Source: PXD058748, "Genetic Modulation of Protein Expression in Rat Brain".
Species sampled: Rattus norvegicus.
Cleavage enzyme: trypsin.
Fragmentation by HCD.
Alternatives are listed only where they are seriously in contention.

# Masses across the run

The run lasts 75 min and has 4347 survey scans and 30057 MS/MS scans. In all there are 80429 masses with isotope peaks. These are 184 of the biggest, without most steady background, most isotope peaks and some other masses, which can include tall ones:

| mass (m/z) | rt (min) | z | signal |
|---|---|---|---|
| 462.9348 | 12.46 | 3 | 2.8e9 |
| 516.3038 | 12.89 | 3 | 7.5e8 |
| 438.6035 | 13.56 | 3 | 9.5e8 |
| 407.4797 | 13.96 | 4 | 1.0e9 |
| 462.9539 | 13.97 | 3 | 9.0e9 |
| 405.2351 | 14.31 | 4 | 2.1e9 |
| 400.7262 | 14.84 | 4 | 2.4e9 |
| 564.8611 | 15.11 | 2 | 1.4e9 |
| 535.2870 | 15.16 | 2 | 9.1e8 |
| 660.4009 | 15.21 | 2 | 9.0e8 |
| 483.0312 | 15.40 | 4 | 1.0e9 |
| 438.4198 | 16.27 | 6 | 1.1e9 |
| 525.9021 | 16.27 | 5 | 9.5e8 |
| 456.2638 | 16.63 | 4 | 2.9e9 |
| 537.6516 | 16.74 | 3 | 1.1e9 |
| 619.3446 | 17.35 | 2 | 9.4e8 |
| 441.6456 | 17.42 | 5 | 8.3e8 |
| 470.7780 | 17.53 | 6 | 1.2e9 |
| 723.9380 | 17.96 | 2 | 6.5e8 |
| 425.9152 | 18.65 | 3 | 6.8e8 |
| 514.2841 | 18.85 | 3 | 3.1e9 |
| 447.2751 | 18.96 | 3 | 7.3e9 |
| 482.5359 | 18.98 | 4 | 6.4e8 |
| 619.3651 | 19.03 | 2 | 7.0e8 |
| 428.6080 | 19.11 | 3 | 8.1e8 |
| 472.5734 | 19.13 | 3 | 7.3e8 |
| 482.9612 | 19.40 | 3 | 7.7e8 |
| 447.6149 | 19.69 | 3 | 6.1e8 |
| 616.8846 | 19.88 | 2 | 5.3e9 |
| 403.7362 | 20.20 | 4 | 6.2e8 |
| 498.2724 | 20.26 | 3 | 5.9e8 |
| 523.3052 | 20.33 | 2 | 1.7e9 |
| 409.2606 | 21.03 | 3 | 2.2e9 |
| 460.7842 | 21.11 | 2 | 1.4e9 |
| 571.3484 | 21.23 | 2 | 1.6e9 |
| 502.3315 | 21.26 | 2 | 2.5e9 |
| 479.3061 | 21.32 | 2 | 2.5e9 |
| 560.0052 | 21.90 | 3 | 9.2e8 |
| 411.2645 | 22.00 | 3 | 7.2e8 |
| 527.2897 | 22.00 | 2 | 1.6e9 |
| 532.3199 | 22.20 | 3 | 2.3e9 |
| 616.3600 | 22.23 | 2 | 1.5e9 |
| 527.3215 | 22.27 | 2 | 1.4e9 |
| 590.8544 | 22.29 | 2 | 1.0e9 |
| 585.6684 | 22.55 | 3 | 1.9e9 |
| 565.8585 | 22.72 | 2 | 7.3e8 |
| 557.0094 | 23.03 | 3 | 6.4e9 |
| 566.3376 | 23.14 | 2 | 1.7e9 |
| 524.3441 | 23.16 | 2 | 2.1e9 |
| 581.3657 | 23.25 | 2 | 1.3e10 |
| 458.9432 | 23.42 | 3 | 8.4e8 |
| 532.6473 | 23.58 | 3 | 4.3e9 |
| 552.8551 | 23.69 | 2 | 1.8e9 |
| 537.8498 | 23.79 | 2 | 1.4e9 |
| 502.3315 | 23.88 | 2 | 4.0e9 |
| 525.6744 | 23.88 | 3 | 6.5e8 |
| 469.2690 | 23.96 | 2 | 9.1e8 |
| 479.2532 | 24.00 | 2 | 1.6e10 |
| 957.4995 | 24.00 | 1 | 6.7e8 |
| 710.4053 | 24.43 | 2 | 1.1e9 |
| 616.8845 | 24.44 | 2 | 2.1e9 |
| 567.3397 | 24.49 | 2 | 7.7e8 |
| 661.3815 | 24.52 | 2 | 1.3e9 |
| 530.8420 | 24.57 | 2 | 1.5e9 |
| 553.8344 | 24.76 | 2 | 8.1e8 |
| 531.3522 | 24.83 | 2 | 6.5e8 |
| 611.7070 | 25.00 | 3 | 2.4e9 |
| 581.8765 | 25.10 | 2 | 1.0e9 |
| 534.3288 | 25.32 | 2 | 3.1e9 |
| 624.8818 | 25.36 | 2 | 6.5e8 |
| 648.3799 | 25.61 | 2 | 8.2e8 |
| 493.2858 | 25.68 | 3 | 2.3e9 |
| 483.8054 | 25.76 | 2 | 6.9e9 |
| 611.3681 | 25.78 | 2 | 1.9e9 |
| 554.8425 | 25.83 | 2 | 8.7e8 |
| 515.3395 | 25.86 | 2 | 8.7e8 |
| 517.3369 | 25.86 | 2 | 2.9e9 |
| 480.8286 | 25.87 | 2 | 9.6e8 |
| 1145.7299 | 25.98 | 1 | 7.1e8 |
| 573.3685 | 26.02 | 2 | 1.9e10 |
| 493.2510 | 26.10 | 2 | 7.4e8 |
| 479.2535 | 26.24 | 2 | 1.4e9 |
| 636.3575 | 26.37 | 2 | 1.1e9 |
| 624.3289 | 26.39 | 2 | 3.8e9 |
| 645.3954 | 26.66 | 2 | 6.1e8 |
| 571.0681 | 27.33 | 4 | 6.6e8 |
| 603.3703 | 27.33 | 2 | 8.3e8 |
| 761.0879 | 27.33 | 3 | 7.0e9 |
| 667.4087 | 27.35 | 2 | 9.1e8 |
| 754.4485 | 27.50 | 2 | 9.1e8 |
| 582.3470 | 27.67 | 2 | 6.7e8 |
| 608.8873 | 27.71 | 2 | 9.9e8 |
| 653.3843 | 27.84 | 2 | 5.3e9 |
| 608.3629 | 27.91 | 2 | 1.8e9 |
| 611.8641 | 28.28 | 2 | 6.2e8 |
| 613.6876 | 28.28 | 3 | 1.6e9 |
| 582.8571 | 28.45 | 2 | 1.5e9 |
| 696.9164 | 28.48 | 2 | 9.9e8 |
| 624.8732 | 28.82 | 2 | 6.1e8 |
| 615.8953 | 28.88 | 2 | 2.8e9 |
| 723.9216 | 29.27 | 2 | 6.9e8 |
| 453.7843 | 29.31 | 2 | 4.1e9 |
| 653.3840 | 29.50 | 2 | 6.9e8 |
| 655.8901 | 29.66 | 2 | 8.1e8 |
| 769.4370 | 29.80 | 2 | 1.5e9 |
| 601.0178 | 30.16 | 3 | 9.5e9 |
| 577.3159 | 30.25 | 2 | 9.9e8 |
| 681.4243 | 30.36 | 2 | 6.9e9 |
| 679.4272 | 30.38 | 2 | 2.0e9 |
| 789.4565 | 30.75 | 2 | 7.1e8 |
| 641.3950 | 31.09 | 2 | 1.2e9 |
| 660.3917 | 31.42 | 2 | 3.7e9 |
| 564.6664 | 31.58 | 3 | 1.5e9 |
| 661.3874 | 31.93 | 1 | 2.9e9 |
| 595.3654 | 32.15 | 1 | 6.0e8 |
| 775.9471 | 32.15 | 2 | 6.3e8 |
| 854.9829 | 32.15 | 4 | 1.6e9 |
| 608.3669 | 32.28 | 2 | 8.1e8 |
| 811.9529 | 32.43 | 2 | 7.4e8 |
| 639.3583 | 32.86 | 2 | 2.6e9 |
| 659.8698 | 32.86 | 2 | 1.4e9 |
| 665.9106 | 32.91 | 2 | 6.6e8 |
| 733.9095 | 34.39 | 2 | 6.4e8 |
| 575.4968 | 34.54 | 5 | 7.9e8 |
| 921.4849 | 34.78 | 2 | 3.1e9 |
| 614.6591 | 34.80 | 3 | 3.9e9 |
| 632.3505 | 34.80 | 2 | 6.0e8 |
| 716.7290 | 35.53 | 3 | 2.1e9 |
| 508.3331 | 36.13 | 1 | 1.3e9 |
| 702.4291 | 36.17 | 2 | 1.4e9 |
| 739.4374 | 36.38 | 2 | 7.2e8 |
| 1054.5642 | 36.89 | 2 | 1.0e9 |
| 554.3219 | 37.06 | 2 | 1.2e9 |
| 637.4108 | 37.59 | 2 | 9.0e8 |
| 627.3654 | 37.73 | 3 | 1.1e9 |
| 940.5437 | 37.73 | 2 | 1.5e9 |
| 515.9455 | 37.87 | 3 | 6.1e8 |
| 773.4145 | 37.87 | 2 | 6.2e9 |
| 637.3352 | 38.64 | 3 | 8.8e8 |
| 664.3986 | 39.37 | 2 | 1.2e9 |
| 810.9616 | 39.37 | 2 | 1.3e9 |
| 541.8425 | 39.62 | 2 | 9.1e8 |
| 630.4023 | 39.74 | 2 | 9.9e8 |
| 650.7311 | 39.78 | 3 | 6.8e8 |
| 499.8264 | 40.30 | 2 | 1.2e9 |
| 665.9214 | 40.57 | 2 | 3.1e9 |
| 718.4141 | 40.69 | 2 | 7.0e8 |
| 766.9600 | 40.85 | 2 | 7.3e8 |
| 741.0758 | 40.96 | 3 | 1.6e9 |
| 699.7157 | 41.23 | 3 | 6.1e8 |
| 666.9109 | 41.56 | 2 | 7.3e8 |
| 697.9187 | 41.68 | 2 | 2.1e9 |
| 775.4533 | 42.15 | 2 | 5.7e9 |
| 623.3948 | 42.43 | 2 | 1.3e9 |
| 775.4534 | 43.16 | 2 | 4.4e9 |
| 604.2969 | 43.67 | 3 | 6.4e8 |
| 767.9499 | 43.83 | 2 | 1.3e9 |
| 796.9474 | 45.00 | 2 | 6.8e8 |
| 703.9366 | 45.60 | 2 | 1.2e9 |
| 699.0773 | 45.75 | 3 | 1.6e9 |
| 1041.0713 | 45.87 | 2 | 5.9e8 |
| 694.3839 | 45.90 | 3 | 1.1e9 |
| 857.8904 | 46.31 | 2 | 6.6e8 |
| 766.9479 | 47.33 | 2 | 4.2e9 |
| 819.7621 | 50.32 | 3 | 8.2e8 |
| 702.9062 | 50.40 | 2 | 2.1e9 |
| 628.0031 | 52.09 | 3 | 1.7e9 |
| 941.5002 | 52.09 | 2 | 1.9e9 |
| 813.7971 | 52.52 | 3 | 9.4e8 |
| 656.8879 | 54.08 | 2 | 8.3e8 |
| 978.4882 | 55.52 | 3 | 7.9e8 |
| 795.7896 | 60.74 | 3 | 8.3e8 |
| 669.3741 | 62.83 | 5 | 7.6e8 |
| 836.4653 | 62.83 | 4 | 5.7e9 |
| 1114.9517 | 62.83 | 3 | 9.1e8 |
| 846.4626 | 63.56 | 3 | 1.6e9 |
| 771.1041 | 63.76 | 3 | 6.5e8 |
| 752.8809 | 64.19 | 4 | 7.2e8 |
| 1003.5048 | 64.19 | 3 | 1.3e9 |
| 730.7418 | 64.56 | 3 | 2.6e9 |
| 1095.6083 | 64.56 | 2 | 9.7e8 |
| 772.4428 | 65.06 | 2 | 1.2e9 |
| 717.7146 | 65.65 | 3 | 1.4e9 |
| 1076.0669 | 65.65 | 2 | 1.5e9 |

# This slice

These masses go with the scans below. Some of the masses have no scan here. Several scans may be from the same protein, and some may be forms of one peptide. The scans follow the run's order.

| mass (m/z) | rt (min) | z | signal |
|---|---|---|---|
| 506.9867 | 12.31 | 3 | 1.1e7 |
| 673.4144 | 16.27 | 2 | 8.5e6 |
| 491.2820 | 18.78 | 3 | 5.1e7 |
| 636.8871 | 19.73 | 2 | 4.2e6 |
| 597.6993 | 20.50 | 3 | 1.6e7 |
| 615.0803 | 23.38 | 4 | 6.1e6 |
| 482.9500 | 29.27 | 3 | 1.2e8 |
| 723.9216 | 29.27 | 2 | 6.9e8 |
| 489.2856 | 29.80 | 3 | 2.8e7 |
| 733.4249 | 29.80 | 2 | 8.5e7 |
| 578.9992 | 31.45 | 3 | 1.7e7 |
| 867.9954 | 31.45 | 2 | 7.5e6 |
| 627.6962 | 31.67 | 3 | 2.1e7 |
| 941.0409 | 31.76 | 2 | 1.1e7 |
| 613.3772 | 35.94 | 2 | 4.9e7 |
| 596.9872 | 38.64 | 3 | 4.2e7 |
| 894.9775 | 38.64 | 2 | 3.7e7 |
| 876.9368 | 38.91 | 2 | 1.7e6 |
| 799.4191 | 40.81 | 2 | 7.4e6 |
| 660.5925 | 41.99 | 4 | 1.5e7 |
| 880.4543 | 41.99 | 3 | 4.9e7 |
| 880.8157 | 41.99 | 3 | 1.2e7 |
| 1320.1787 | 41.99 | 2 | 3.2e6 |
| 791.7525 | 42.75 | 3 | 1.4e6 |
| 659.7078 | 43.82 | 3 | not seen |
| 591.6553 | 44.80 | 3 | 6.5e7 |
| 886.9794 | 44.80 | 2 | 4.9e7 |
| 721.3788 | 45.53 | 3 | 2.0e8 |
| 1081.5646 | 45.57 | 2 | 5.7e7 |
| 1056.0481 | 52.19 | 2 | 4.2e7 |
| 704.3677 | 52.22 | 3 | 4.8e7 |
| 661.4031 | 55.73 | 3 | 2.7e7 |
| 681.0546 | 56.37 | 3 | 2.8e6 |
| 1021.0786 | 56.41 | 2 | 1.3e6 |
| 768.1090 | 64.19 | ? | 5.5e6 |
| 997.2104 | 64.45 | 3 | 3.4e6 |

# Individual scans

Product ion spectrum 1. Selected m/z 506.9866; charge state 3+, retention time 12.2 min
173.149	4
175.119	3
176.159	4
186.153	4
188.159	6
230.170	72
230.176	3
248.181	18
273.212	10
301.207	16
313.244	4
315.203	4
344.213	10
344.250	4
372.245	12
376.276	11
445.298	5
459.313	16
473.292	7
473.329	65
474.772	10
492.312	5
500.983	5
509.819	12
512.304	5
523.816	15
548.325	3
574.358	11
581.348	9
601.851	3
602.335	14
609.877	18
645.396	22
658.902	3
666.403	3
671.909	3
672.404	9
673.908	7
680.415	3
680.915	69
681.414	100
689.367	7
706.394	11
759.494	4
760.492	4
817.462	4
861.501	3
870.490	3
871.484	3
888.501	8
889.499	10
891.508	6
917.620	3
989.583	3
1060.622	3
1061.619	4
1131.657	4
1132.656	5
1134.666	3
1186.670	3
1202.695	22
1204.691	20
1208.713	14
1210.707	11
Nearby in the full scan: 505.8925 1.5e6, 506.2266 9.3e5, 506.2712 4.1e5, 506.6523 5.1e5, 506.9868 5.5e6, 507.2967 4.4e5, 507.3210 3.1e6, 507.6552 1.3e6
Match: [TMT6plex]-AATESK[TMT6plex]PK[TMT6plex] (high, 99%)
Assignments:
376.276: y1
473.329: y2
917.620: y4
459.313: y4(2+)
574.358: y6(2+)
609.877: y7(2+)
301.207: b1
372.245: b2
473.292: b3
602.335: b4
689.367: b5
523.816: b6(2+)
273.212: a1
344.250: a2
445.298: a3
500.983: p-18(3+)
230.170: intact tag

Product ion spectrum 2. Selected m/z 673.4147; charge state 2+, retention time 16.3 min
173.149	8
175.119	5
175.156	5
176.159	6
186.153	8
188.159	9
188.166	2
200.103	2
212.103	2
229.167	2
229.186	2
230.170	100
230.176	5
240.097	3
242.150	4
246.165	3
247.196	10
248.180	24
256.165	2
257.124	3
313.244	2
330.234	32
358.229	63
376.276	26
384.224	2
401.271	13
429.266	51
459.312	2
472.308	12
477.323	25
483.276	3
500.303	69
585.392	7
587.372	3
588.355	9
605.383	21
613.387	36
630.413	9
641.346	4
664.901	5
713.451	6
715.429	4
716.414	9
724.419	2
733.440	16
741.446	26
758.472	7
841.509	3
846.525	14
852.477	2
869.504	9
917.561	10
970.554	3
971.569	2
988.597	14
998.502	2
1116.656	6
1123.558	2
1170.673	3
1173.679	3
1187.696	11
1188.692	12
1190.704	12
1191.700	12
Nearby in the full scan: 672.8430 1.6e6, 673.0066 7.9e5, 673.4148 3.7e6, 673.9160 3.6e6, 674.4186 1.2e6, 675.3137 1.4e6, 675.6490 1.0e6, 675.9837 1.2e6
Match: [TMT6plex]-QAALQQTK[TMT6plex] (high, 99%)
Assignments:
376.276: y1
477.323: y2
605.383: y3
733.440: y4
846.525: y5
917.561: y6
988.597: y7
358.229: b1
429.266: b2
500.303: b3
613.387: b4
741.446: b5
869.504: b6
970.554: b7
459.312: y2-18
587.372: y3-18
588.355: y3-17
715.429: y4-18
716.414: y4-17
971.569: y7-17
483.276: b3-17
724.419: b5-17
852.477: b6-17
330.234: a1
401.271: a2
472.308: a3
585.392: a4
713.451: a5
841.509: a6
664.901: p-17(2+)
242.150: LQ internal
256.165: AAL internal
257.124: QQ internal
384.224: AALQ internal
230.170: intact tag

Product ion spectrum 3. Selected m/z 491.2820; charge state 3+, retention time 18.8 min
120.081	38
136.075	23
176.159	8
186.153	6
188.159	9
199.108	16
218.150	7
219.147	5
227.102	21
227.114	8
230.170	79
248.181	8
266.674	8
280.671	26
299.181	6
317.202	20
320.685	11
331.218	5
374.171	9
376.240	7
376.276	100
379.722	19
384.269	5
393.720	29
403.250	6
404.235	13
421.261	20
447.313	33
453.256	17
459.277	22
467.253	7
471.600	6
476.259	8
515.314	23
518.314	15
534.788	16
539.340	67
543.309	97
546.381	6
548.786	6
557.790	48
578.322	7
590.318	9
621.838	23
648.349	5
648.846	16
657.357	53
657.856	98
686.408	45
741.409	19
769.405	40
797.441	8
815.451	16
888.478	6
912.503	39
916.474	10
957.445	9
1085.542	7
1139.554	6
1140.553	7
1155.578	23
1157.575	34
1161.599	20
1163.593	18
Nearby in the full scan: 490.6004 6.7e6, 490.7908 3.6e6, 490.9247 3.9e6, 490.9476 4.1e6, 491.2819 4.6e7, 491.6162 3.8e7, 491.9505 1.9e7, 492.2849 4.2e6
Match: [TMT6plex]-SSRPEFYK[TMT6plex] (high, 99%)
Assignments:
376.276: y1
539.340: y2
686.408: y3
815.451: y4
912.503: y5
578.322: y7(2+)
317.202: b1
404.235: b2
280.671: b3(2+)
393.720: b5(2+)
467.253: b6(2+)
548.786: b7(2+)
797.441: y4-18
543.309: b3-17
320.685: b4-17(2+)
769.405: b5-17
916.474: b6-17
376.240: a2
199.108: PE-28 internal
227.102: PE internal
374.171: PEF internal
120.081: F immonium
136.075: Y immonium
230.170: intact tag

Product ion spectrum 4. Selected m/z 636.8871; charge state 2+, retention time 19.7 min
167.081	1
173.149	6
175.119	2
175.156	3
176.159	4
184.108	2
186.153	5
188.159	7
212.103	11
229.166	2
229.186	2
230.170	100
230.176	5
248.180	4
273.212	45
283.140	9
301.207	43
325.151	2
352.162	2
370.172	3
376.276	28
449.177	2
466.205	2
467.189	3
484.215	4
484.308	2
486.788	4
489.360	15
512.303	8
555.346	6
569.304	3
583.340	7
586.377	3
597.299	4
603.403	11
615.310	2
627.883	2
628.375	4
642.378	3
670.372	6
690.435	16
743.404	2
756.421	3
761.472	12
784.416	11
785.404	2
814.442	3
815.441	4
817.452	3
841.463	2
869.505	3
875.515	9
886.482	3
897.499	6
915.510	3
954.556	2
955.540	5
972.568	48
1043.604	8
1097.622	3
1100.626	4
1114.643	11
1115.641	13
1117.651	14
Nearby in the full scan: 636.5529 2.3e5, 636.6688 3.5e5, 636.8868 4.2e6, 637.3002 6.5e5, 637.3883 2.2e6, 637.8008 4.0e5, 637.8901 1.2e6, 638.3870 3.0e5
Match: [TMT6plex]-APNASNLK[TMT6plex] (high, 99%)
Assignments:
376.276: y1
489.360: y2
603.403: y3
690.435: y4
761.472: y5
875.515: y6
972.568: y7
486.788: y7(2+)
301.207: b1
512.303: b3
583.340: b4
670.372: b5
784.416: b6
897.499: b7
586.377: y3-17
954.556: y7-18
955.540: y7-17
273.212: a1
484.308: a3
555.346: a4
642.378: a5
756.421: a6
869.505: a7
627.883: p-18(2+)
628.375: p-17(2+)
184.108: PN-28 internal
212.103: PN internal
283.140: PNA internal
370.172: PNAS internal
484.215: PNASN internal
597.299: PNASNL internal
230.170: intact tag

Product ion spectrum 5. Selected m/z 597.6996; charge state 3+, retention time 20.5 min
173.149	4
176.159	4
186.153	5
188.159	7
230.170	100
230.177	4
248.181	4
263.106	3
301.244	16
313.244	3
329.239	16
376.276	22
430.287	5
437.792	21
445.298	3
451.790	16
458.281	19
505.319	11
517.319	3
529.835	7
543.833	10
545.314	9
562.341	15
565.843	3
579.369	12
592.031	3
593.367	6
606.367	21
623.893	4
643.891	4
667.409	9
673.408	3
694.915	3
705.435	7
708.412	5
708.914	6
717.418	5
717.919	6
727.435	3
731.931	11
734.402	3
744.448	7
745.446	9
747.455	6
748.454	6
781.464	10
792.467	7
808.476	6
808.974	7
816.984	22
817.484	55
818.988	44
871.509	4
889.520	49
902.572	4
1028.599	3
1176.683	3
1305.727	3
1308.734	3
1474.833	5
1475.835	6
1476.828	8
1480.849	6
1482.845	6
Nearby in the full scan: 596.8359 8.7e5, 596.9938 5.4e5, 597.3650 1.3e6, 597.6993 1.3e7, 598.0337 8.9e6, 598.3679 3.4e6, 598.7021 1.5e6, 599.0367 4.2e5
Match: [TMT6plex]-VESK[TMT6plex]PSVTEK[TMT6plex] (high, 99%)
Assignments:
376.276: y1
505.319: y2
606.367: y3
705.435: y4
792.467: y5
889.520: y6
623.893: y7(2+)
667.409: y8(2+)
731.931: y9(2+)
329.239: b1
458.281: b2
545.314: b3
902.572: b4
451.790: b4(2+)
543.833: b6(2+)
593.367: b7(2+)
643.891: b8(2+)
708.412: b9(2+)
871.509: y6-18
301.244: a1
430.287: a2
517.319: a3
230.170: intact tag
708.914: b9(2+) 13C

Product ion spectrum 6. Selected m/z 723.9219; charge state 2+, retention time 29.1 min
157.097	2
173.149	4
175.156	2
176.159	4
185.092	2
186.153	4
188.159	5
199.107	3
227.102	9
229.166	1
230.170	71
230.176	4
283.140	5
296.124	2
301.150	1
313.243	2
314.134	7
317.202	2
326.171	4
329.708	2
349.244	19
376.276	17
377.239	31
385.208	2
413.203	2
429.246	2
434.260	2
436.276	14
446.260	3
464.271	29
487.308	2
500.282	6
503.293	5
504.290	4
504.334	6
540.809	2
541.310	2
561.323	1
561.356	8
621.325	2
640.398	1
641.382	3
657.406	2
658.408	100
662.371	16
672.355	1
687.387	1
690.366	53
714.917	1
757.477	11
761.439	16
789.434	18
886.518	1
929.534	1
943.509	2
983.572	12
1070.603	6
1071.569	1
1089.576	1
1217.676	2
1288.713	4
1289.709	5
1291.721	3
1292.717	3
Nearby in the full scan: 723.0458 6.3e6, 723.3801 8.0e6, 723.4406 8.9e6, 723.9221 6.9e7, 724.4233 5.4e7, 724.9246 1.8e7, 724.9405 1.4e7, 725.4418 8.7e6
Match: [TMT6plex]-FSPEVPGQK[TMT6plex] (high, 99%)
Assignments:
376.276: y1
504.334: y2
561.356: y3
658.408: y4
329.708: y4(2+)
757.477: y5
886.518: y6
983.572: y7
1070.603: y8
377.239: b1
464.271: b2
561.323: b3
690.366: b4
789.434: b5
943.509: b7
1071.569: b8
487.308: y2-17
640.398: y4-18
641.382: y4-17
446.260: b2-18
672.355: b4-18
349.244: a1
436.276: a2
662.371: a4
761.439: a5
714.917: p-18(2+)
157.097: SP-28 internal
185.092: SP internal
199.107: PE-28 internal
227.102: PE internal
283.140: PGQ internal
296.124: SPE-18 internal
314.134: SPE internal
326.171: PEV internal
413.203: SPEV internal
230.170: intact tag

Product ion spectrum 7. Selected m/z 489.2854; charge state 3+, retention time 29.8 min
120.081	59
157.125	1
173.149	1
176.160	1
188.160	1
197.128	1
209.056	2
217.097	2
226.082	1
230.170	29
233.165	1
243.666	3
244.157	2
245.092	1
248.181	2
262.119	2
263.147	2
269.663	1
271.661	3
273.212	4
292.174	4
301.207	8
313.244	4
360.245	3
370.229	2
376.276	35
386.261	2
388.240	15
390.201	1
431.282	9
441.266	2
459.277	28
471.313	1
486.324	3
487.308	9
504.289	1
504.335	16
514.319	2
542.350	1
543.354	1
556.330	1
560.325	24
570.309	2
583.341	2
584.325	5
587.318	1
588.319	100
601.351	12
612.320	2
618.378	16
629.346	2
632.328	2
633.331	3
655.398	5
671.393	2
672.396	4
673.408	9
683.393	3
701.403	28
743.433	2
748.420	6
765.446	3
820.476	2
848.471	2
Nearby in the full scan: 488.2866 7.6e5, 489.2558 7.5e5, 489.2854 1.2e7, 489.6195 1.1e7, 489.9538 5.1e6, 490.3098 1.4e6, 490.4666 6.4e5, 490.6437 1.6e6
Match: [TMT6plex]-ASAELFNQK[TMT6plex] (high, 99%)
Assignments:
376.276: y1
504.335: y2
618.378: y3
765.446: y4
504.289: y6(2+)
301.207: b1
388.240: b2
459.277: b3
588.319: b4
701.403: b5
848.471: b6
486.324: y2-18
487.308: y2-17
244.157: y2-17(2+)
601.351: y3-17
748.420: y4-17
370.229: b2-18
441.266: b3-18
570.309: b4-18
683.393: b5-18
273.212: a1
360.245: a2
431.282: a3
560.325: a4
673.408: a5
820.476: a6
262.119: FN internal
390.201: ELF internal
120.081: F immonium
230.170: intact tag

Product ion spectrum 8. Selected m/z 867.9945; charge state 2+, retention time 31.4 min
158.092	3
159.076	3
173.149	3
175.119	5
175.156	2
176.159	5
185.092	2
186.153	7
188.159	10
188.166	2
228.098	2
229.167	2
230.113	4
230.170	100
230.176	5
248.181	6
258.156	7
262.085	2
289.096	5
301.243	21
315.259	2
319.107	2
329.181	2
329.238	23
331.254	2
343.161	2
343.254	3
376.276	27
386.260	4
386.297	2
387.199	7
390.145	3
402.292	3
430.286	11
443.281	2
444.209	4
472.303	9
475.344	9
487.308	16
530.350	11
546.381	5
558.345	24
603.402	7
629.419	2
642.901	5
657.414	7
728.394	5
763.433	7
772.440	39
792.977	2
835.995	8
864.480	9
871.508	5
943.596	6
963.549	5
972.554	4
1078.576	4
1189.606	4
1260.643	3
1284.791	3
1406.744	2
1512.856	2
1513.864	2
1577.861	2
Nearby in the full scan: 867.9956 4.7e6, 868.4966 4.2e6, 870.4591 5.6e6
Match: [TMT6plex]-VTGAVDVTC[Carbamidomethyl]GAVK[TMT6plex] (high, 99%)
Assignments:
376.276: y1
475.344: y2
546.381: y3
603.402: y4
763.433: y5
864.480: y6
963.549: y7
1078.576: y8
1406.744: y12
329.238: b1
430.286: b2
487.308: b3
558.345: b4
657.414: b5
772.440: b6
871.508: b7
972.554: b8
1189.606: b10
1260.643: b11
301.243: a1
402.292: a2
530.350: a4
629.419: a5
159.076: TG internal
230.113: TGA internal
262.085: TC[Carbamidomethyl] internal
289.096: C[Carbamidomethyl]GA internal
319.107: TC[Carbamidomethyl]G internal
329.181: TGAV internal
343.161: GAVD internal
390.145: TC[Carbamidomethyl]GA internal
230.170: intact tag

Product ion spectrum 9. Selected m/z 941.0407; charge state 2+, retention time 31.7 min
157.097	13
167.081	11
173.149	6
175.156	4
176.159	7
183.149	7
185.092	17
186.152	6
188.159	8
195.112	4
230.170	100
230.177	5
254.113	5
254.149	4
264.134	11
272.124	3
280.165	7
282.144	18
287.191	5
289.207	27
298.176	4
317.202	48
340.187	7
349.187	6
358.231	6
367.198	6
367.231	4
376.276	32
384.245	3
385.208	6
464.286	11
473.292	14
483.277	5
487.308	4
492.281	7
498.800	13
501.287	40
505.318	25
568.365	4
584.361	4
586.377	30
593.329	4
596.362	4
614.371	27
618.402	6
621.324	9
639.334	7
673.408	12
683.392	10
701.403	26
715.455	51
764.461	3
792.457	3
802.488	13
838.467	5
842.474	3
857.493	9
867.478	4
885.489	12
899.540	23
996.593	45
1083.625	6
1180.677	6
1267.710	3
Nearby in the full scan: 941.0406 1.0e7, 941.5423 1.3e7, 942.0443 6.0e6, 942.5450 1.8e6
Match: [TMT6plex]-SPSLSPSPPSPIEK[TMT6plex] (high, 99%)
Assignments:
376.276: y1
505.318: y2
618.402: y3
715.455: y4
802.488: y5
899.540: y6
996.593: y7
498.800: y7(2+)
1083.625: y8
1180.677: y9
1267.710: y10
317.202: b1
501.287: b3
614.371: b4
701.403: b5
885.489: b7
487.308: y2-18
483.277: b3-18
596.362: b4-18
683.392: b5-18
867.478: b7-18
289.207: a1
473.292: a3
586.377: a4
673.408: a5
857.493: a7
157.097: PS-28 internal
167.081: PS-18 internal
185.092: PS internal
195.112: PP internal
254.113: SPS-18 internal
264.134: PSP-18 internal
272.124: SPS internal
280.165: PSL-18 internal
282.144: PSP internal
298.176: PSL internal
340.187: PIE internal
385.208: PSLS internal
492.281: PPSPI internal
621.324: PPSPIE internal
230.170: intact tag

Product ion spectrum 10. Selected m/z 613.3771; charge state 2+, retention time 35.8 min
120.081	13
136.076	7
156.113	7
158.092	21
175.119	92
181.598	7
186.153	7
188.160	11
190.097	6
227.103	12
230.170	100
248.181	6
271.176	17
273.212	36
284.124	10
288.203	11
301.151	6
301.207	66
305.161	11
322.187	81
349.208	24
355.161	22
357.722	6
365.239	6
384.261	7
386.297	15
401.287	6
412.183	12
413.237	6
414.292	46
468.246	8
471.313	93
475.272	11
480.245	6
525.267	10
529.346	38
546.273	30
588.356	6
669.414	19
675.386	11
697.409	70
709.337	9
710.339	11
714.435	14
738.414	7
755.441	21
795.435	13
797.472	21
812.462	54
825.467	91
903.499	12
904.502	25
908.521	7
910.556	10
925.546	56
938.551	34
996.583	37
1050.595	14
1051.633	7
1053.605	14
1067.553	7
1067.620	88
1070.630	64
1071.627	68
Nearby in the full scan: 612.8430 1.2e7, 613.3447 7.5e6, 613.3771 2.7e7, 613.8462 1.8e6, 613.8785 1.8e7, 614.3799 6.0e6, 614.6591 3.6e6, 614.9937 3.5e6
Match: [TMT6plex]-ALGPEQLLR (high, 99%)
Assignments:
175.119: y1
288.203: y2
401.287: y3
529.346: y4
755.441: y6
812.462: y7
925.546: y8
301.207: b1
414.292: b2
471.313: b3
697.409: b5
825.467: b6
938.551: b7
1051.633: b8
158.092: y1-17
271.176: y2-17
384.261: y3-17
738.414: y6-17
795.435: y7-17
908.521: y8-17
273.212: a1
386.297: a2
669.414: a5
797.472: a6
910.556: a7
227.103: PE internal
284.124: GPE internal
355.161: PEQ internal
412.183: GPEQ internal
468.246: PEQL internal
230.170: intact tag

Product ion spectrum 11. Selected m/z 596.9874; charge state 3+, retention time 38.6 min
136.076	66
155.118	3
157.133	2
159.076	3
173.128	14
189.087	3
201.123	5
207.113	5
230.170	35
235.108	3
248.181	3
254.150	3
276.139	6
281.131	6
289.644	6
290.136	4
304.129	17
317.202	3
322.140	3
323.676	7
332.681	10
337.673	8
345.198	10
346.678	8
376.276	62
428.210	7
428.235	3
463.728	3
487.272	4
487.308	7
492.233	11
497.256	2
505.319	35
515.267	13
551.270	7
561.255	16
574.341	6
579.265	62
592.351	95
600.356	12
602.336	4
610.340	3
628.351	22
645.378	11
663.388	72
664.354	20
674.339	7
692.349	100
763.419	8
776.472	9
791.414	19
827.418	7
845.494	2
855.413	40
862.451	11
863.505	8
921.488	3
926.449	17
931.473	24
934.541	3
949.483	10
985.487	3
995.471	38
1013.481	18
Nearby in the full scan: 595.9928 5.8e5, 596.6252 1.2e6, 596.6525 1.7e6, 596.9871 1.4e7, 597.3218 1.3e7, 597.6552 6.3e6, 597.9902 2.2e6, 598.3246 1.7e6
Match: [TMT6plex]-DM[Oxidation]SLYASLASEK[TMT6plex] (high, 99%)
Assignments:
376.276: y1
505.319: y2
592.351: y3
663.388: y4
776.472: y5
863.505: y6
934.541: y7
345.198: b1
492.233: b2
579.265: b3
692.349: b4
855.413: b5
926.449: b6
1013.481: b7
487.308: y2-18
574.341: y3-18
645.378: y4-18
845.494: y6-18
428.235: b2-64
515.267: b3-64
561.255: b3-18
628.351: b4-64
674.339: b4-18
791.414: b5-64
862.451: b6-64
949.483: b7-64
995.471: b7-18
317.202: a1
551.270: a3
664.354: a4
827.418: a5
985.487: a7
159.076: AS internal
173.128: SL-28 internal
201.123: SL internal
207.113: YA-28 internal
235.108: YA internal
304.129: YAS-18 internal
322.140: YAS internal
136.076: Y immonium
230.170: intact tag

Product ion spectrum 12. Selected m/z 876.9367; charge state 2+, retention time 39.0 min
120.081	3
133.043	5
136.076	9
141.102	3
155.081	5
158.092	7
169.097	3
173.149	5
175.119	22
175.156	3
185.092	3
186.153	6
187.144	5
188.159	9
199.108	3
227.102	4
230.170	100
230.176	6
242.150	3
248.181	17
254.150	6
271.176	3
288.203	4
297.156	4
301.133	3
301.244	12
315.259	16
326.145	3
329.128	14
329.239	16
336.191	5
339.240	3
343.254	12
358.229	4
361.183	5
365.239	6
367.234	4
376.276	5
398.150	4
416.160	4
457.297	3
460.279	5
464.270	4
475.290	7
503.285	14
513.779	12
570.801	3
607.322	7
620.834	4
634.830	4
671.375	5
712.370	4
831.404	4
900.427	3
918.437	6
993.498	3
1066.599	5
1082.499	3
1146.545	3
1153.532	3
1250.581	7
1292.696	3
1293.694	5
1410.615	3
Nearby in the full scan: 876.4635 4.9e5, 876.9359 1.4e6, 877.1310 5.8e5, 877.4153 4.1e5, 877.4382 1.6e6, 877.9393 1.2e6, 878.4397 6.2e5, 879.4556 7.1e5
Match: [TMT6plex]-LC[Carbamidomethyl]PAC[Carbamidomethyl]SVESMTLR (high, 99%)
Assignments:
175.119: y1
288.203: y2
607.322: y5
1082.499: y9
1153.532: y10
1250.581: y11
1410.615: y12
343.254: b1
503.285: b2
671.375: b4
831.404: b5
918.437: b6
1146.545: b8
158.092: y1-17
271.176: y2-17
900.427: b6-18
315.259: a1
475.290: a2
329.128: C[Carbamidomethyl]PA internal
416.160: PAC[Carbamidomethyl]S internal
133.043: C(cam) immonium
230.170: intact tag

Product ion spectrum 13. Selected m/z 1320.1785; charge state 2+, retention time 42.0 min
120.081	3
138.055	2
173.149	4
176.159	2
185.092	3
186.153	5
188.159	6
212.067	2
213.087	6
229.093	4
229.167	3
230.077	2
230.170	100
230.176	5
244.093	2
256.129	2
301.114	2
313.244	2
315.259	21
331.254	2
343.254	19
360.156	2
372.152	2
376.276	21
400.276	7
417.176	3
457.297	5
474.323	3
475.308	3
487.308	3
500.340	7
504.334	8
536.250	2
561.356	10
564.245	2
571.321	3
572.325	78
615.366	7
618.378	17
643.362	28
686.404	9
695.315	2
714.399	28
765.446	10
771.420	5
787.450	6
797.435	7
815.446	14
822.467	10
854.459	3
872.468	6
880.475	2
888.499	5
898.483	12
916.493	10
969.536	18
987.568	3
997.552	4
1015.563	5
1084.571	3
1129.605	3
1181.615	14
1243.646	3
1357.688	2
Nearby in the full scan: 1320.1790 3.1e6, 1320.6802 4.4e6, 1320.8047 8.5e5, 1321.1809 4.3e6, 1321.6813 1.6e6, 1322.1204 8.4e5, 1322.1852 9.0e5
Match: [TMT6plex]-IGGDAATTVNNNTPDFGFGGQK[TMT6plex] (high, 99%)
Assignments:
376.276: y1
504.334: y2
561.356: y3
618.378: y4
765.446: y5
822.467: y6
969.536: y7
1084.571: y8
1181.615: y9
343.254: b1
400.276: b2
457.297: b3
572.325: b4
643.362: b5
714.399: b6
815.446: b7
916.493: b8
1015.563: b9
1129.605: b10
1243.646: b11
1357.688: b12
487.308: y2-17
797.435: b7-18
898.483: b8-18
997.552: b9-18
315.259: a1
615.366: a5
686.404: a6
787.450: a7
888.499: a8
987.568: a9
185.092: PD-28 internal
213.087: PD internal
229.093: NN internal
230.077: GGD internal
244.093: GDA internal
301.114: GGDA internal
360.156: PDF internal
417.176: PDFG internal
564.245: PDFGF internal
120.081: F immonium
230.170: intact tag

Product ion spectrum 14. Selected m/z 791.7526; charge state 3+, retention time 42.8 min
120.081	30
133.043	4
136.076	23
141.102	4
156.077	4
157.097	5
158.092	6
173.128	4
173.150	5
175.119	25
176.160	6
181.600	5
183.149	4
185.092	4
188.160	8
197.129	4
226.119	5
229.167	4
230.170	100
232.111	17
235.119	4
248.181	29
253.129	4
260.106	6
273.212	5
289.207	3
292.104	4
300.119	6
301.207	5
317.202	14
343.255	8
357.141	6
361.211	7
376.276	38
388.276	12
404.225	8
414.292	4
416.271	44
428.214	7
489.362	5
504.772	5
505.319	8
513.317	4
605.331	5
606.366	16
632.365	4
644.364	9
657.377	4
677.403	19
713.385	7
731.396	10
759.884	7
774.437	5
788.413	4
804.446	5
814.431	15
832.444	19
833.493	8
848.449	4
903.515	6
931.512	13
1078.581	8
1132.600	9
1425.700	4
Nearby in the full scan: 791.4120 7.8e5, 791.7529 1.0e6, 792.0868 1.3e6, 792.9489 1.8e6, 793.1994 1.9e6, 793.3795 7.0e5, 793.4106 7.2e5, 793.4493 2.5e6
Match: [TMT6plex]-SVPMSTVFYPSDGVATEK[TMT6plex] (high, 99%)
Assignments:
376.276: y1
505.319: y2
606.366: y3
677.403: y4
833.493: y6
1132.600: y9
317.202: b1
416.271: b2
644.364: b4
731.396: b5
832.444: b6
931.512: b7
1078.581: b8
1425.700: y11-17
713.385: b5-18
814.431: b6-18
289.207: a1
388.276: a2
804.446: a6
903.515: a7
157.097: GV internal
185.092: PS internal
197.129: VP internal
300.119: PSD internal
357.141: PSDG internal
120.081: F immonium
136.076: Y immonium
230.170: intact tag

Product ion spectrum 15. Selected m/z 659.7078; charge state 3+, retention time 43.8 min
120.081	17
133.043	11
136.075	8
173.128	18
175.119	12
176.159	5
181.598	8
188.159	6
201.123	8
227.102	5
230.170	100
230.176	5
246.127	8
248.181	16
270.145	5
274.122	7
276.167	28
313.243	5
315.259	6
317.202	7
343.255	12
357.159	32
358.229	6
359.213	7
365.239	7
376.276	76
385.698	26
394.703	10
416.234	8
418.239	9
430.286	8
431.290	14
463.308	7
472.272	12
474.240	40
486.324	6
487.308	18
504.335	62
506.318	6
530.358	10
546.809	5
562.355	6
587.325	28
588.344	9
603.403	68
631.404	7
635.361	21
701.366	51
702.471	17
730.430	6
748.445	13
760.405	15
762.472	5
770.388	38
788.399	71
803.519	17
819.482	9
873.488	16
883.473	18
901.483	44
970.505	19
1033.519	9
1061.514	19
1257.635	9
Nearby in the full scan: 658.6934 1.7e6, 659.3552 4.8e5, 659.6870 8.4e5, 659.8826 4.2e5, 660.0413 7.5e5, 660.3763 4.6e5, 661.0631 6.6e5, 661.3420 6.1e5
Match: [TMT6plex]-EDINSLC[Carbamidomethyl]LTVVQK[TMT6plex] (high, 99%)
Assignments:
376.276: y1
504.335: y2
603.403: y3
702.471: y4
803.519: y5
359.213: b1
474.240: b2
587.325: b3
701.366: b4
788.399: b5
901.483: b6
1061.514: b7
486.324: y2-18
487.308: y2-17
770.388: b5-18
883.473: b6-18
1257.635: b9-18
760.405: a5
873.488: a6
1033.519: a7
173.128: SL-28 internal
201.123: SL internal
246.127: LC[Carbamidomethyl]-28 internal
274.122: LC[Carbamidomethyl] internal
133.043: C(cam) immonium
230.170: intact tag

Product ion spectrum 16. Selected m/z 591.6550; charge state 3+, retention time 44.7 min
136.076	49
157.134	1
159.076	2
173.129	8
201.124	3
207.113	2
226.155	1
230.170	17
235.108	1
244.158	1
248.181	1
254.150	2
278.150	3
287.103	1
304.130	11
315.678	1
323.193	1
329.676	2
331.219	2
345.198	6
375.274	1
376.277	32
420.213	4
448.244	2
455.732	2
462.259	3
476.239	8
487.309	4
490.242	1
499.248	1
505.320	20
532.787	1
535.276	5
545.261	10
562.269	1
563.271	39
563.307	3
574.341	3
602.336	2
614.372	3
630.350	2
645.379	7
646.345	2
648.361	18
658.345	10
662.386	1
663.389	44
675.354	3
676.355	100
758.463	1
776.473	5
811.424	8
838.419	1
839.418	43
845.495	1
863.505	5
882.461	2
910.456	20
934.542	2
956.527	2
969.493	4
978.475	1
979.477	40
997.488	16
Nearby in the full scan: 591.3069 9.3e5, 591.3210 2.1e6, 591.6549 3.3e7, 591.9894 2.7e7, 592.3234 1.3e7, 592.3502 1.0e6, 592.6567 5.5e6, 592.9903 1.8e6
Compared with scan 11, the neutral mass is about 16.00 Da lighter. Shared peaks include scan 11's b1, y1, y2, y4, y5, y6 and y7. Moved by the same mass: scan 11's b2 to 476.239, b3 to 563.271, b4 to 676.355, b5 to 839.418, b6 to 910.456.
Match: [TMT6plex]-DMSLYASLASEK[TMT6plex] (high, 99%)
Assignments:
376.277: y1
505.320: y2
663.389: y4
776.473: y5
863.505: y6
934.542: y7
345.198: b1
476.239: b2
563.271: b3
676.355: b4
839.418: b5
910.456: b6
997.488: b7
487.309: y2-18
244.158: y2-18(2+)
574.341: y3-18
645.379: y4-18
323.193: y4-18(2+)
758.463: y5-18
845.495: y6-18
545.261: b3-18
658.345: b4-18
979.477: b7-18
448.244: a2
535.276: a3
648.361: a4
811.424: a5
882.461: a6
969.493: a7
159.076: AS internal
173.129: SL-28 internal
201.124: SL internal
207.113: YA-28 internal
235.108: YA internal
136.076: Y immonium
230.170: intact tag

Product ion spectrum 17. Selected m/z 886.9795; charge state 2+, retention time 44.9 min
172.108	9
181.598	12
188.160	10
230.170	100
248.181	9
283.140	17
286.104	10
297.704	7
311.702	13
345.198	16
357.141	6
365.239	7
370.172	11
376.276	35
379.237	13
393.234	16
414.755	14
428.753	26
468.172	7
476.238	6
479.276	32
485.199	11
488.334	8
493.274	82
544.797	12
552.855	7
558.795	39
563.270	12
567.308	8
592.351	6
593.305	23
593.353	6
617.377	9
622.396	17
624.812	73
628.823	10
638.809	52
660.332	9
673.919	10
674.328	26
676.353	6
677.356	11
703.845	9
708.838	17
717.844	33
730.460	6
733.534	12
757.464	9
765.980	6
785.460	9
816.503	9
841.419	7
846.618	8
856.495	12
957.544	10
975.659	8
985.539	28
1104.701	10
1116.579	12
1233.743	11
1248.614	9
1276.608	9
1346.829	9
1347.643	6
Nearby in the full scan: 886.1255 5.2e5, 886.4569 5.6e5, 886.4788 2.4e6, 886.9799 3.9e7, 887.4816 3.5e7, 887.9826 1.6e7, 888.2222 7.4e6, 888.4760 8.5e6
Same neutral mass as scan 16, at another charge and at about the same time. Shared peaks include that scan's b1, b2, b3, b4 and y1.
Match: [TMT6plex]-DMSLYASLASEK[TMT6plex] (fairly high, 90%)
Assignments:
376.276: y1
592.351: y3
345.198: b1
476.238: b2
563.270: b3
676.353: b4
230.170: intact tag

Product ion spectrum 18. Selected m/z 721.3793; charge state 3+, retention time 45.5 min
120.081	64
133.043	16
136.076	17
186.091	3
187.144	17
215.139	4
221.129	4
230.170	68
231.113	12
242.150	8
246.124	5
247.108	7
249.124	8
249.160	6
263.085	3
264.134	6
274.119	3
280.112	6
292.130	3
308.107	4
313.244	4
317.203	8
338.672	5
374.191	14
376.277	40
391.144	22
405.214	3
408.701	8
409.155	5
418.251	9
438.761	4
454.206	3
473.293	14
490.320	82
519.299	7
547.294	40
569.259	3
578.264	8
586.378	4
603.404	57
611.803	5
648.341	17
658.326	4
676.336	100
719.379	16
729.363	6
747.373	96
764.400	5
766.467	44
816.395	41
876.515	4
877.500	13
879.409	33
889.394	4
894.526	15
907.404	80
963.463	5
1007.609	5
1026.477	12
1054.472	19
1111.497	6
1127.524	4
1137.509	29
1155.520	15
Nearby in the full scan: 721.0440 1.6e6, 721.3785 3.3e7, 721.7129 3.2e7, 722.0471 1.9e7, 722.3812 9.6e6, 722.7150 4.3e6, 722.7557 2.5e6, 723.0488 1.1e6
Match: [TMT6plex]-STEEAC[Carbamidomethyl]FTLQYLNK[TMT6plex] (high, 99%)
Assignments:
376.277: y1
490.320: y2
603.404: y3
766.467: y4
894.526: y5
1007.609: y6
317.203: b1
418.251: b2
547.294: b3
676.336: b4
747.373: b5
907.404: b6
1054.472: b7
1155.520: b8
473.293: y2-17
586.378: y3-17
877.500: y5-17
658.326: b4-18
729.363: b5-18
889.394: b6-18
1137.509: b8-18
519.299: a3
648.341: a4
719.379: a5
879.409: a6
1026.477: a7
1127.524: a8
187.144: TL-28 internal
215.139: TL internal
221.129: FT-28 internal
231.113: FT-18 internal
242.150: LQ internal
249.124: FT internal
264.134: QY-28 internal
280.112: C[Carbamidomethyl]F-28 internal
292.130: QY internal
308.107: C[Carbamidomethyl]F internal
391.144: C[Carbamidomethyl]FT-18 internal
405.214: LQY internal
409.155: C[Carbamidomethyl]FT internal
120.081: F immonium
133.043: C(cam) immonium
136.076: Y immonium
230.170: intact tag

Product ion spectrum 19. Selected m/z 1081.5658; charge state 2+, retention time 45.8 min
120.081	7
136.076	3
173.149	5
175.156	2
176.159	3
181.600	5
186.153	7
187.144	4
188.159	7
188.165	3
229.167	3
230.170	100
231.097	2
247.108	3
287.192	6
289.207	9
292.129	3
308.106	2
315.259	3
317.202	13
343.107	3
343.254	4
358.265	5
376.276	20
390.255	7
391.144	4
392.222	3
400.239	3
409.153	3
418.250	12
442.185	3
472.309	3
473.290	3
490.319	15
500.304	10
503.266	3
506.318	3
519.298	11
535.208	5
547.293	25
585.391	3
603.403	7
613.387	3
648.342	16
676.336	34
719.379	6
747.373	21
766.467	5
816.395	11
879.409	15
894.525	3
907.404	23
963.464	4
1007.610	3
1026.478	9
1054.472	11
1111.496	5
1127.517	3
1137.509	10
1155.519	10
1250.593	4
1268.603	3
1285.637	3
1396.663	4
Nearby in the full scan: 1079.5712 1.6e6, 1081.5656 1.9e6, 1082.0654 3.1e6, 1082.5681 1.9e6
The same neutral mass as scan 18, in a different charge state and at about the same time. Shared peaks include that scan's b7, b8, y1, y2, y3, y4, y5 and y6.
Match: [TMT6plex]-STEEAC[Carbamidomethyl]FTLQYLNK[TMT6plex] (high, 99%)
Assignments:
376.276: y1
490.319: y2
603.403: y3
766.467: y4
894.525: y5
1007.610: y6
317.202: b1
418.250: b2
547.293: b3
676.336: b4
747.373: b5
907.404: b6
1054.472: b7
1155.519: b8
1268.603: b9
1396.663: b10
358.265: y1-18
472.309: y2-18
473.290: y2-17
585.391: y3-18
400.239: b2-18
1137.509: b8-18
1250.593: b9-18
289.207: a1
390.255: a2
519.298: a3
648.342: a4
719.379: a5
879.409: a6
1026.478: a7
231.097: TE internal
292.129: QY internal
308.106: C[Carbamidomethyl]F internal
391.144: C[Carbamidomethyl]FT-18 internal
409.153: C[Carbamidomethyl]FT internal
120.081: F immonium
136.076: Y immonium
230.170: intact tag

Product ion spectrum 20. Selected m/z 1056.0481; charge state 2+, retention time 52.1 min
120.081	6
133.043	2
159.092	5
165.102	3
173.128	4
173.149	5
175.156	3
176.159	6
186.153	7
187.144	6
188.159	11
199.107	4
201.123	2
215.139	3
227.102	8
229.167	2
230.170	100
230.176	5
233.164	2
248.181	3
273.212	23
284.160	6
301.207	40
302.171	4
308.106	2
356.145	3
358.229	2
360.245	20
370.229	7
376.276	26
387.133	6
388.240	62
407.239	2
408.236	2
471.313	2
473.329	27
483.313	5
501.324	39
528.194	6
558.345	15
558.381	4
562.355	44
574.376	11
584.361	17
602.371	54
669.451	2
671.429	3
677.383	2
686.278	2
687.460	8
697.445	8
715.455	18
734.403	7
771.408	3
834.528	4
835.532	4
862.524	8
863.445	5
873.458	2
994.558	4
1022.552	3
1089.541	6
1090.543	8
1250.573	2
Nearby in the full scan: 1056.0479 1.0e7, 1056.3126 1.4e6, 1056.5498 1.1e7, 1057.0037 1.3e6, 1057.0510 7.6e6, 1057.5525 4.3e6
Match: [TMT6plex]-ASLTLFC[Carbamidomethyl]PEEGDWK[TMT6plex] (high, 99%)
Assignments:
376.276: y1
562.355: y2
677.383: y3
734.403: y4
863.445: y5
1089.541: y7
301.207: b1
388.240: b2
501.324: b3
602.371: b4
715.455: b5
862.524: b6
1022.552: b7
370.229: b2-18
483.313: b3-18
584.361: b4-18
697.445: b5-18
273.212: a1
360.245: a2
473.329: a3
574.376: a4
687.460: a5
834.528: a6
994.558: a7
173.128: SL-28 internal
187.144: LT-28 internal
199.107: PE-28 internal
201.123: SL internal
215.139: LT internal
227.102: PE internal
284.160: SLT-18 internal
302.171: SLT internal
308.106: FC[Carbamidomethyl] internal
356.145: PEE internal
387.133: C[Carbamidomethyl]PE internal
528.194: PEEGD internal
120.081: F immonium
133.043: C(cam) immonium
159.092: W immonium
230.170: intact tag
1090.543: y7 13C

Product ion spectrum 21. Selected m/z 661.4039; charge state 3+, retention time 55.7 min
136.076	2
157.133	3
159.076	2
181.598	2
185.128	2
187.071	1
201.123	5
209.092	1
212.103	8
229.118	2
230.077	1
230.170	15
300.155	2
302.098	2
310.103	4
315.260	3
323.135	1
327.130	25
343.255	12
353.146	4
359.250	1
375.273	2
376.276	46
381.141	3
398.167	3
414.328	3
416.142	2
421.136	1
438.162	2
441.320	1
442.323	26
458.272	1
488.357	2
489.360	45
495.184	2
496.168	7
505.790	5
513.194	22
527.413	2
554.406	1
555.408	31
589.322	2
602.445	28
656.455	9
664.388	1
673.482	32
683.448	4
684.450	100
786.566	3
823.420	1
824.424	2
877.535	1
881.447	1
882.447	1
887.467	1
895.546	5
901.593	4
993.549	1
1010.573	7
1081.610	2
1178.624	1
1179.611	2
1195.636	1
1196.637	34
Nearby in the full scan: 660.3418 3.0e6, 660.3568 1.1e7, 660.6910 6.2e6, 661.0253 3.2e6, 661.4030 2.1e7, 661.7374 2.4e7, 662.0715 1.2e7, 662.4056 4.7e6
Match: [TMT6plex]-LVLEPNDADIALLK[TMT6plex] (high, 99%)
Assignments:
376.276: y1
489.360: y2
602.445: y3
673.482: y4
786.566: y5
901.593: y6
343.255: b1
442.323: b2
555.408: b3
684.450: b4
895.546: b6
1010.573: b7
1081.610: b8
1196.637: b9
359.250: y1-17
656.455: y4-17
877.535: b6-18
993.549: b7-17
1178.624: b9-18
1179.611: b9-17
315.260: a1
414.328: a2
527.413: a3
157.133: IA-28 internal
159.076: DA-28 internal
185.128: IA internal
187.071: DA internal
201.123: DI-28 internal
212.103: PN internal
229.118: DI internal
230.077: ND internal
300.155: ADI internal
302.098: DAD internal
327.130: PND internal
398.167: PNDA internal
416.142: NDAD internal
513.194: PNDAD internal
230.170: intact tag

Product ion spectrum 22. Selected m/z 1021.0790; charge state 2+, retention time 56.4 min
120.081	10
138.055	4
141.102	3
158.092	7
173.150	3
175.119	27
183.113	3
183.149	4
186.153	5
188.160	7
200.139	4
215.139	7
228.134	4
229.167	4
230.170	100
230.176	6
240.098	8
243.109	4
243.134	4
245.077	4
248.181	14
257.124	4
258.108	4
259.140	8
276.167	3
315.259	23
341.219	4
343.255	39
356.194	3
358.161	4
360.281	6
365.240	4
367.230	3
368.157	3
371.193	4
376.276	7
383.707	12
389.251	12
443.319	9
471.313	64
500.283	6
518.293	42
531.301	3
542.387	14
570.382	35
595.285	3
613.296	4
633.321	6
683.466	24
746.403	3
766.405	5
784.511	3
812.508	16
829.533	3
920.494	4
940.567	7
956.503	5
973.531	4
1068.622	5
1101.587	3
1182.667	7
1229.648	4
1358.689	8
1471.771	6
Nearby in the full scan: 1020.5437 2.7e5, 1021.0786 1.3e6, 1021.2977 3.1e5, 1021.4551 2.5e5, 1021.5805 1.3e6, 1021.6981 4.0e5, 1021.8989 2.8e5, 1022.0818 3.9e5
Match: [TMT6plex]-LQVIEQQNIIDELTR (high, 99%)
Assignments:
175.119: y1
276.167: y2
389.251: y3
518.293: y4
633.321: y5
746.403: y6
973.531: y8
1101.587: y9
1229.648: y10
1358.689: y11
1471.771: y12
343.255: b1
471.313: b2
570.382: b3
683.466: b4
812.508: b5
940.567: b6
1068.622: b7
1182.667: b8
158.092: y1-17
259.140: y2-17
500.283: y4-18
956.503: y8-17
315.259: a1
443.319: a2
542.387: a3
784.511: a5
200.139: QV-28 internal
215.139: LT internal
228.134: QV internal
240.098: EQ-18 internal
243.109: QN internal
243.134: IE internal
245.077: DE internal
257.124: QQ internal
258.108: EQ internal
341.219: QVI internal
356.194: QNI internal
358.161: IDE internal
371.193: IEQ internal
230.170: intact tag

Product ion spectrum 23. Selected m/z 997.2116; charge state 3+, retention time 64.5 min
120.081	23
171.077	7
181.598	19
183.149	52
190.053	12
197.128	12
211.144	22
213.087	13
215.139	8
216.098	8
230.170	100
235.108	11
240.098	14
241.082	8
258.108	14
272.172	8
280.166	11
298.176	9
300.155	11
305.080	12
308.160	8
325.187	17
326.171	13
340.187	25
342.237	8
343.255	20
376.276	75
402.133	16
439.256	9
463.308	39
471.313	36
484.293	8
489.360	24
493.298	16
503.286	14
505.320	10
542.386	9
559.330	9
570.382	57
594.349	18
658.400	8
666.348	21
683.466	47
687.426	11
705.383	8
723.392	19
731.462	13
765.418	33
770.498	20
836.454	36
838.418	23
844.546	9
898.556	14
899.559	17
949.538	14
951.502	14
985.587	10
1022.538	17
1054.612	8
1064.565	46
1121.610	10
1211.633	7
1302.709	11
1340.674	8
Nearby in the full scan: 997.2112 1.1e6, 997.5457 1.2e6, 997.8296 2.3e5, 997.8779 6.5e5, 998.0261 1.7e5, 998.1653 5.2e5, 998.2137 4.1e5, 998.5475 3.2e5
Match: [TMT6plex]-IQVISQSSTELNPIEVAIDEMSK[TMT6plex] (high, 99%)
Assignments:
376.276: y1
463.308: y2
594.349: y3
723.392: y4
838.418: y5
951.502: y6
1022.538: y7
1121.610: y8
343.255: b1
471.313: b2
570.382: b3
683.466: b4
770.498: b5
898.556: b6
985.587: b7
1302.709: b10
705.383: y4-18
1054.612: b8-18
542.386: a3
300.155: EVA internal
325.187: LNP internal
340.187: PIE internal
439.256: PIEV internal
230.170: intact tag

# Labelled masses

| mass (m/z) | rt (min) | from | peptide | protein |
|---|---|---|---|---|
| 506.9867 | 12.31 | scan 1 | [TMT6plex]-AATESK[TMT6plex]PK[TMT6plex] | Map1b |
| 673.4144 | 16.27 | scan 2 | [TMT6plex]-QAALQQTK[TMT6plex] | Nfkb1 |
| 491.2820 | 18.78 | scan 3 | [TMT6plex]-SSRPEFYK[TMT6plex] | Plg |
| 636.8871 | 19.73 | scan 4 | [TMT6plex]-APNASNLK[TMT6plex] | Nfkb1 |
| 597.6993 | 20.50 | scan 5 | [TMT6plex]-VESK[TMT6plex]PSVTEK[TMT6plex] | Map1b |
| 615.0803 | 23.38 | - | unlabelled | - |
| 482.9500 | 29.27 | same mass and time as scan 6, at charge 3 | [TMT6plex]-FSPEVPGQK[TMT6plex] | Map1b |
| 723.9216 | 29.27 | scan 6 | [TMT6plex]-FSPEVPGQK[TMT6plex] | Map1b |
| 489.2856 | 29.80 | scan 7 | [TMT6plex]-ASAELFNQK[TMT6plex] | Hmgcs1 |
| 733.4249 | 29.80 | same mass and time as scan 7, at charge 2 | [TMT6plex]-ASAELFNQK[TMT6plex] | Hmgcs1 |
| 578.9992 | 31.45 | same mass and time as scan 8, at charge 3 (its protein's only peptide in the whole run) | [TMT6plex]-VTGAVDVTC[Carbamidomethyl]GAVK[TMT6plex] | Plin3 (rests on one peptide) |
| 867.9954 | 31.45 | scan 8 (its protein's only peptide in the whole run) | [TMT6plex]-VTGAVDVTC[Carbamidomethyl]GAVK[TMT6plex] | Plin3 (rests on one peptide) |
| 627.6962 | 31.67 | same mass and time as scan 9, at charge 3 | [TMT6plex]-SPSLSPSPPSPIEK[TMT6plex] | Map1b |
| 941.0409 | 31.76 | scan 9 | [TMT6plex]-SPSLSPSPPSPIEK[TMT6plex] | Map1b |
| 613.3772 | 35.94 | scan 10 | [TMT6plex]-ALGPEQLLR | Gnl1 |
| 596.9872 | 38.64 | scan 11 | [TMT6plex]-DM[Oxidation]SLYASLASEK[TMT6plex] | Map1b |
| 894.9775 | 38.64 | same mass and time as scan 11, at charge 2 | [TMT6plex]-DM[Oxidation]SLYASLASEK[TMT6plex] | Map1b |
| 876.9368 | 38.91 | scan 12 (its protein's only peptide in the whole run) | [TMT6plex]-LC[Carbamidomethyl]PAC[Carbamidomethyl]SVESMTLR | Plcxd2 (rests on one peptide) |
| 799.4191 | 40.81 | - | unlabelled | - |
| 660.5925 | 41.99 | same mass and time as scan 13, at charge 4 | [TMT6plex]-IGGDAATTVNNNTPDFGFGGQK[TMT6plex] | Khsrp |
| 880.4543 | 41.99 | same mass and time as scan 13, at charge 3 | [TMT6plex]-IGGDAATTVNNNTPDFGFGGQK[TMT6plex] | Khsrp |
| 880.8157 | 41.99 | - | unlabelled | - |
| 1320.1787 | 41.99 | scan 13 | [TMT6plex]-IGGDAATTVNNNTPDFGFGGQK[TMT6plex] | Khsrp |
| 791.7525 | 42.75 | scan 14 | [TMT6plex]-SVPMSTVFYPSDGVATEK[TMT6plex] | Tkt |
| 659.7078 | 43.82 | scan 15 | [TMT6plex]-EDINSLC[Carbamidomethyl]LTVVQK[TMT6plex] | Hmgcs1 |
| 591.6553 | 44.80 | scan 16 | [TMT6plex]-DMSLYASLASEK[TMT6plex] | Map1b |
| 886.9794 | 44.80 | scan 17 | [TMT6plex]-DMSLYASLASEK[TMT6plex] | Map1b |
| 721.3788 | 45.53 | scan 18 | [TMT6plex]-STEEAC[Carbamidomethyl]FTLQYLNK[TMT6plex] | Map1b |
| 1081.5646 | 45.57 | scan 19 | [TMT6plex]-STEEAC[Carbamidomethyl]FTLQYLNK[TMT6plex] | Map1b |
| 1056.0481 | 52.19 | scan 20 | [TMT6plex]-ASLTLFC[Carbamidomethyl]PEEGDWK[TMT6plex] | Map1b |
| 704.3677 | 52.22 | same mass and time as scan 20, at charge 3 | [TMT6plex]-ASLTLFC[Carbamidomethyl]PEEGDWK[TMT6plex] | Map1b |
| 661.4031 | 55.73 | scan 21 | [TMT6plex]-LVLEPNDADIALLK[TMT6plex] | Plg |
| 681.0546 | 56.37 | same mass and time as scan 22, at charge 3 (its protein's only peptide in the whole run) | [TMT6plex]-LQVIEQQNIIDELTR | Jakmip2 (rests on one peptide) |
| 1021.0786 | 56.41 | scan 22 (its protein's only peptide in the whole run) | [TMT6plex]-LQVIEQQNIIDELTR | Jakmip2 (rests on one peptide) |
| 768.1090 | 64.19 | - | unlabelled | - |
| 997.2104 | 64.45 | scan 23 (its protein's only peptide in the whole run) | [TMT6plex]-IQVISQSSTELNPIEVAIDEMSK[TMT6plex] | Dock10 (rests on one peptide) |

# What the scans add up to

- Scans 1, 5, 6, 9, 11, 16, 17, 18, 19 and 20: 7 peptides of Microtubule-associated protein 1B (Map1b, P15205). These scans cover residues 90-98, 184-197, 377-390, 596-605, 624-631, 1248-1261 and 1751-1762 of its 2461 residues.
- Scans 2 and 4: 2 peptides of Nuclear factor NF-kappa-B p105 subunit (Nfkb1, Q63369). These scans cover residues 197-204 and 243-250 of its 973 residues.
- Scans 3 and 21: 2 peptides of Plasminogen (Plg, Q01177). These scans cover residues 629-636 and 659-672 of its 812 residues.
- Scans 7 and 15: 2 peptides of Hydroxymethylglutaryl-CoA synthase, cytoplasmic (Hmgcs1, P17425). These scans cover residues 63-75 and 322-330 of its 520 residues.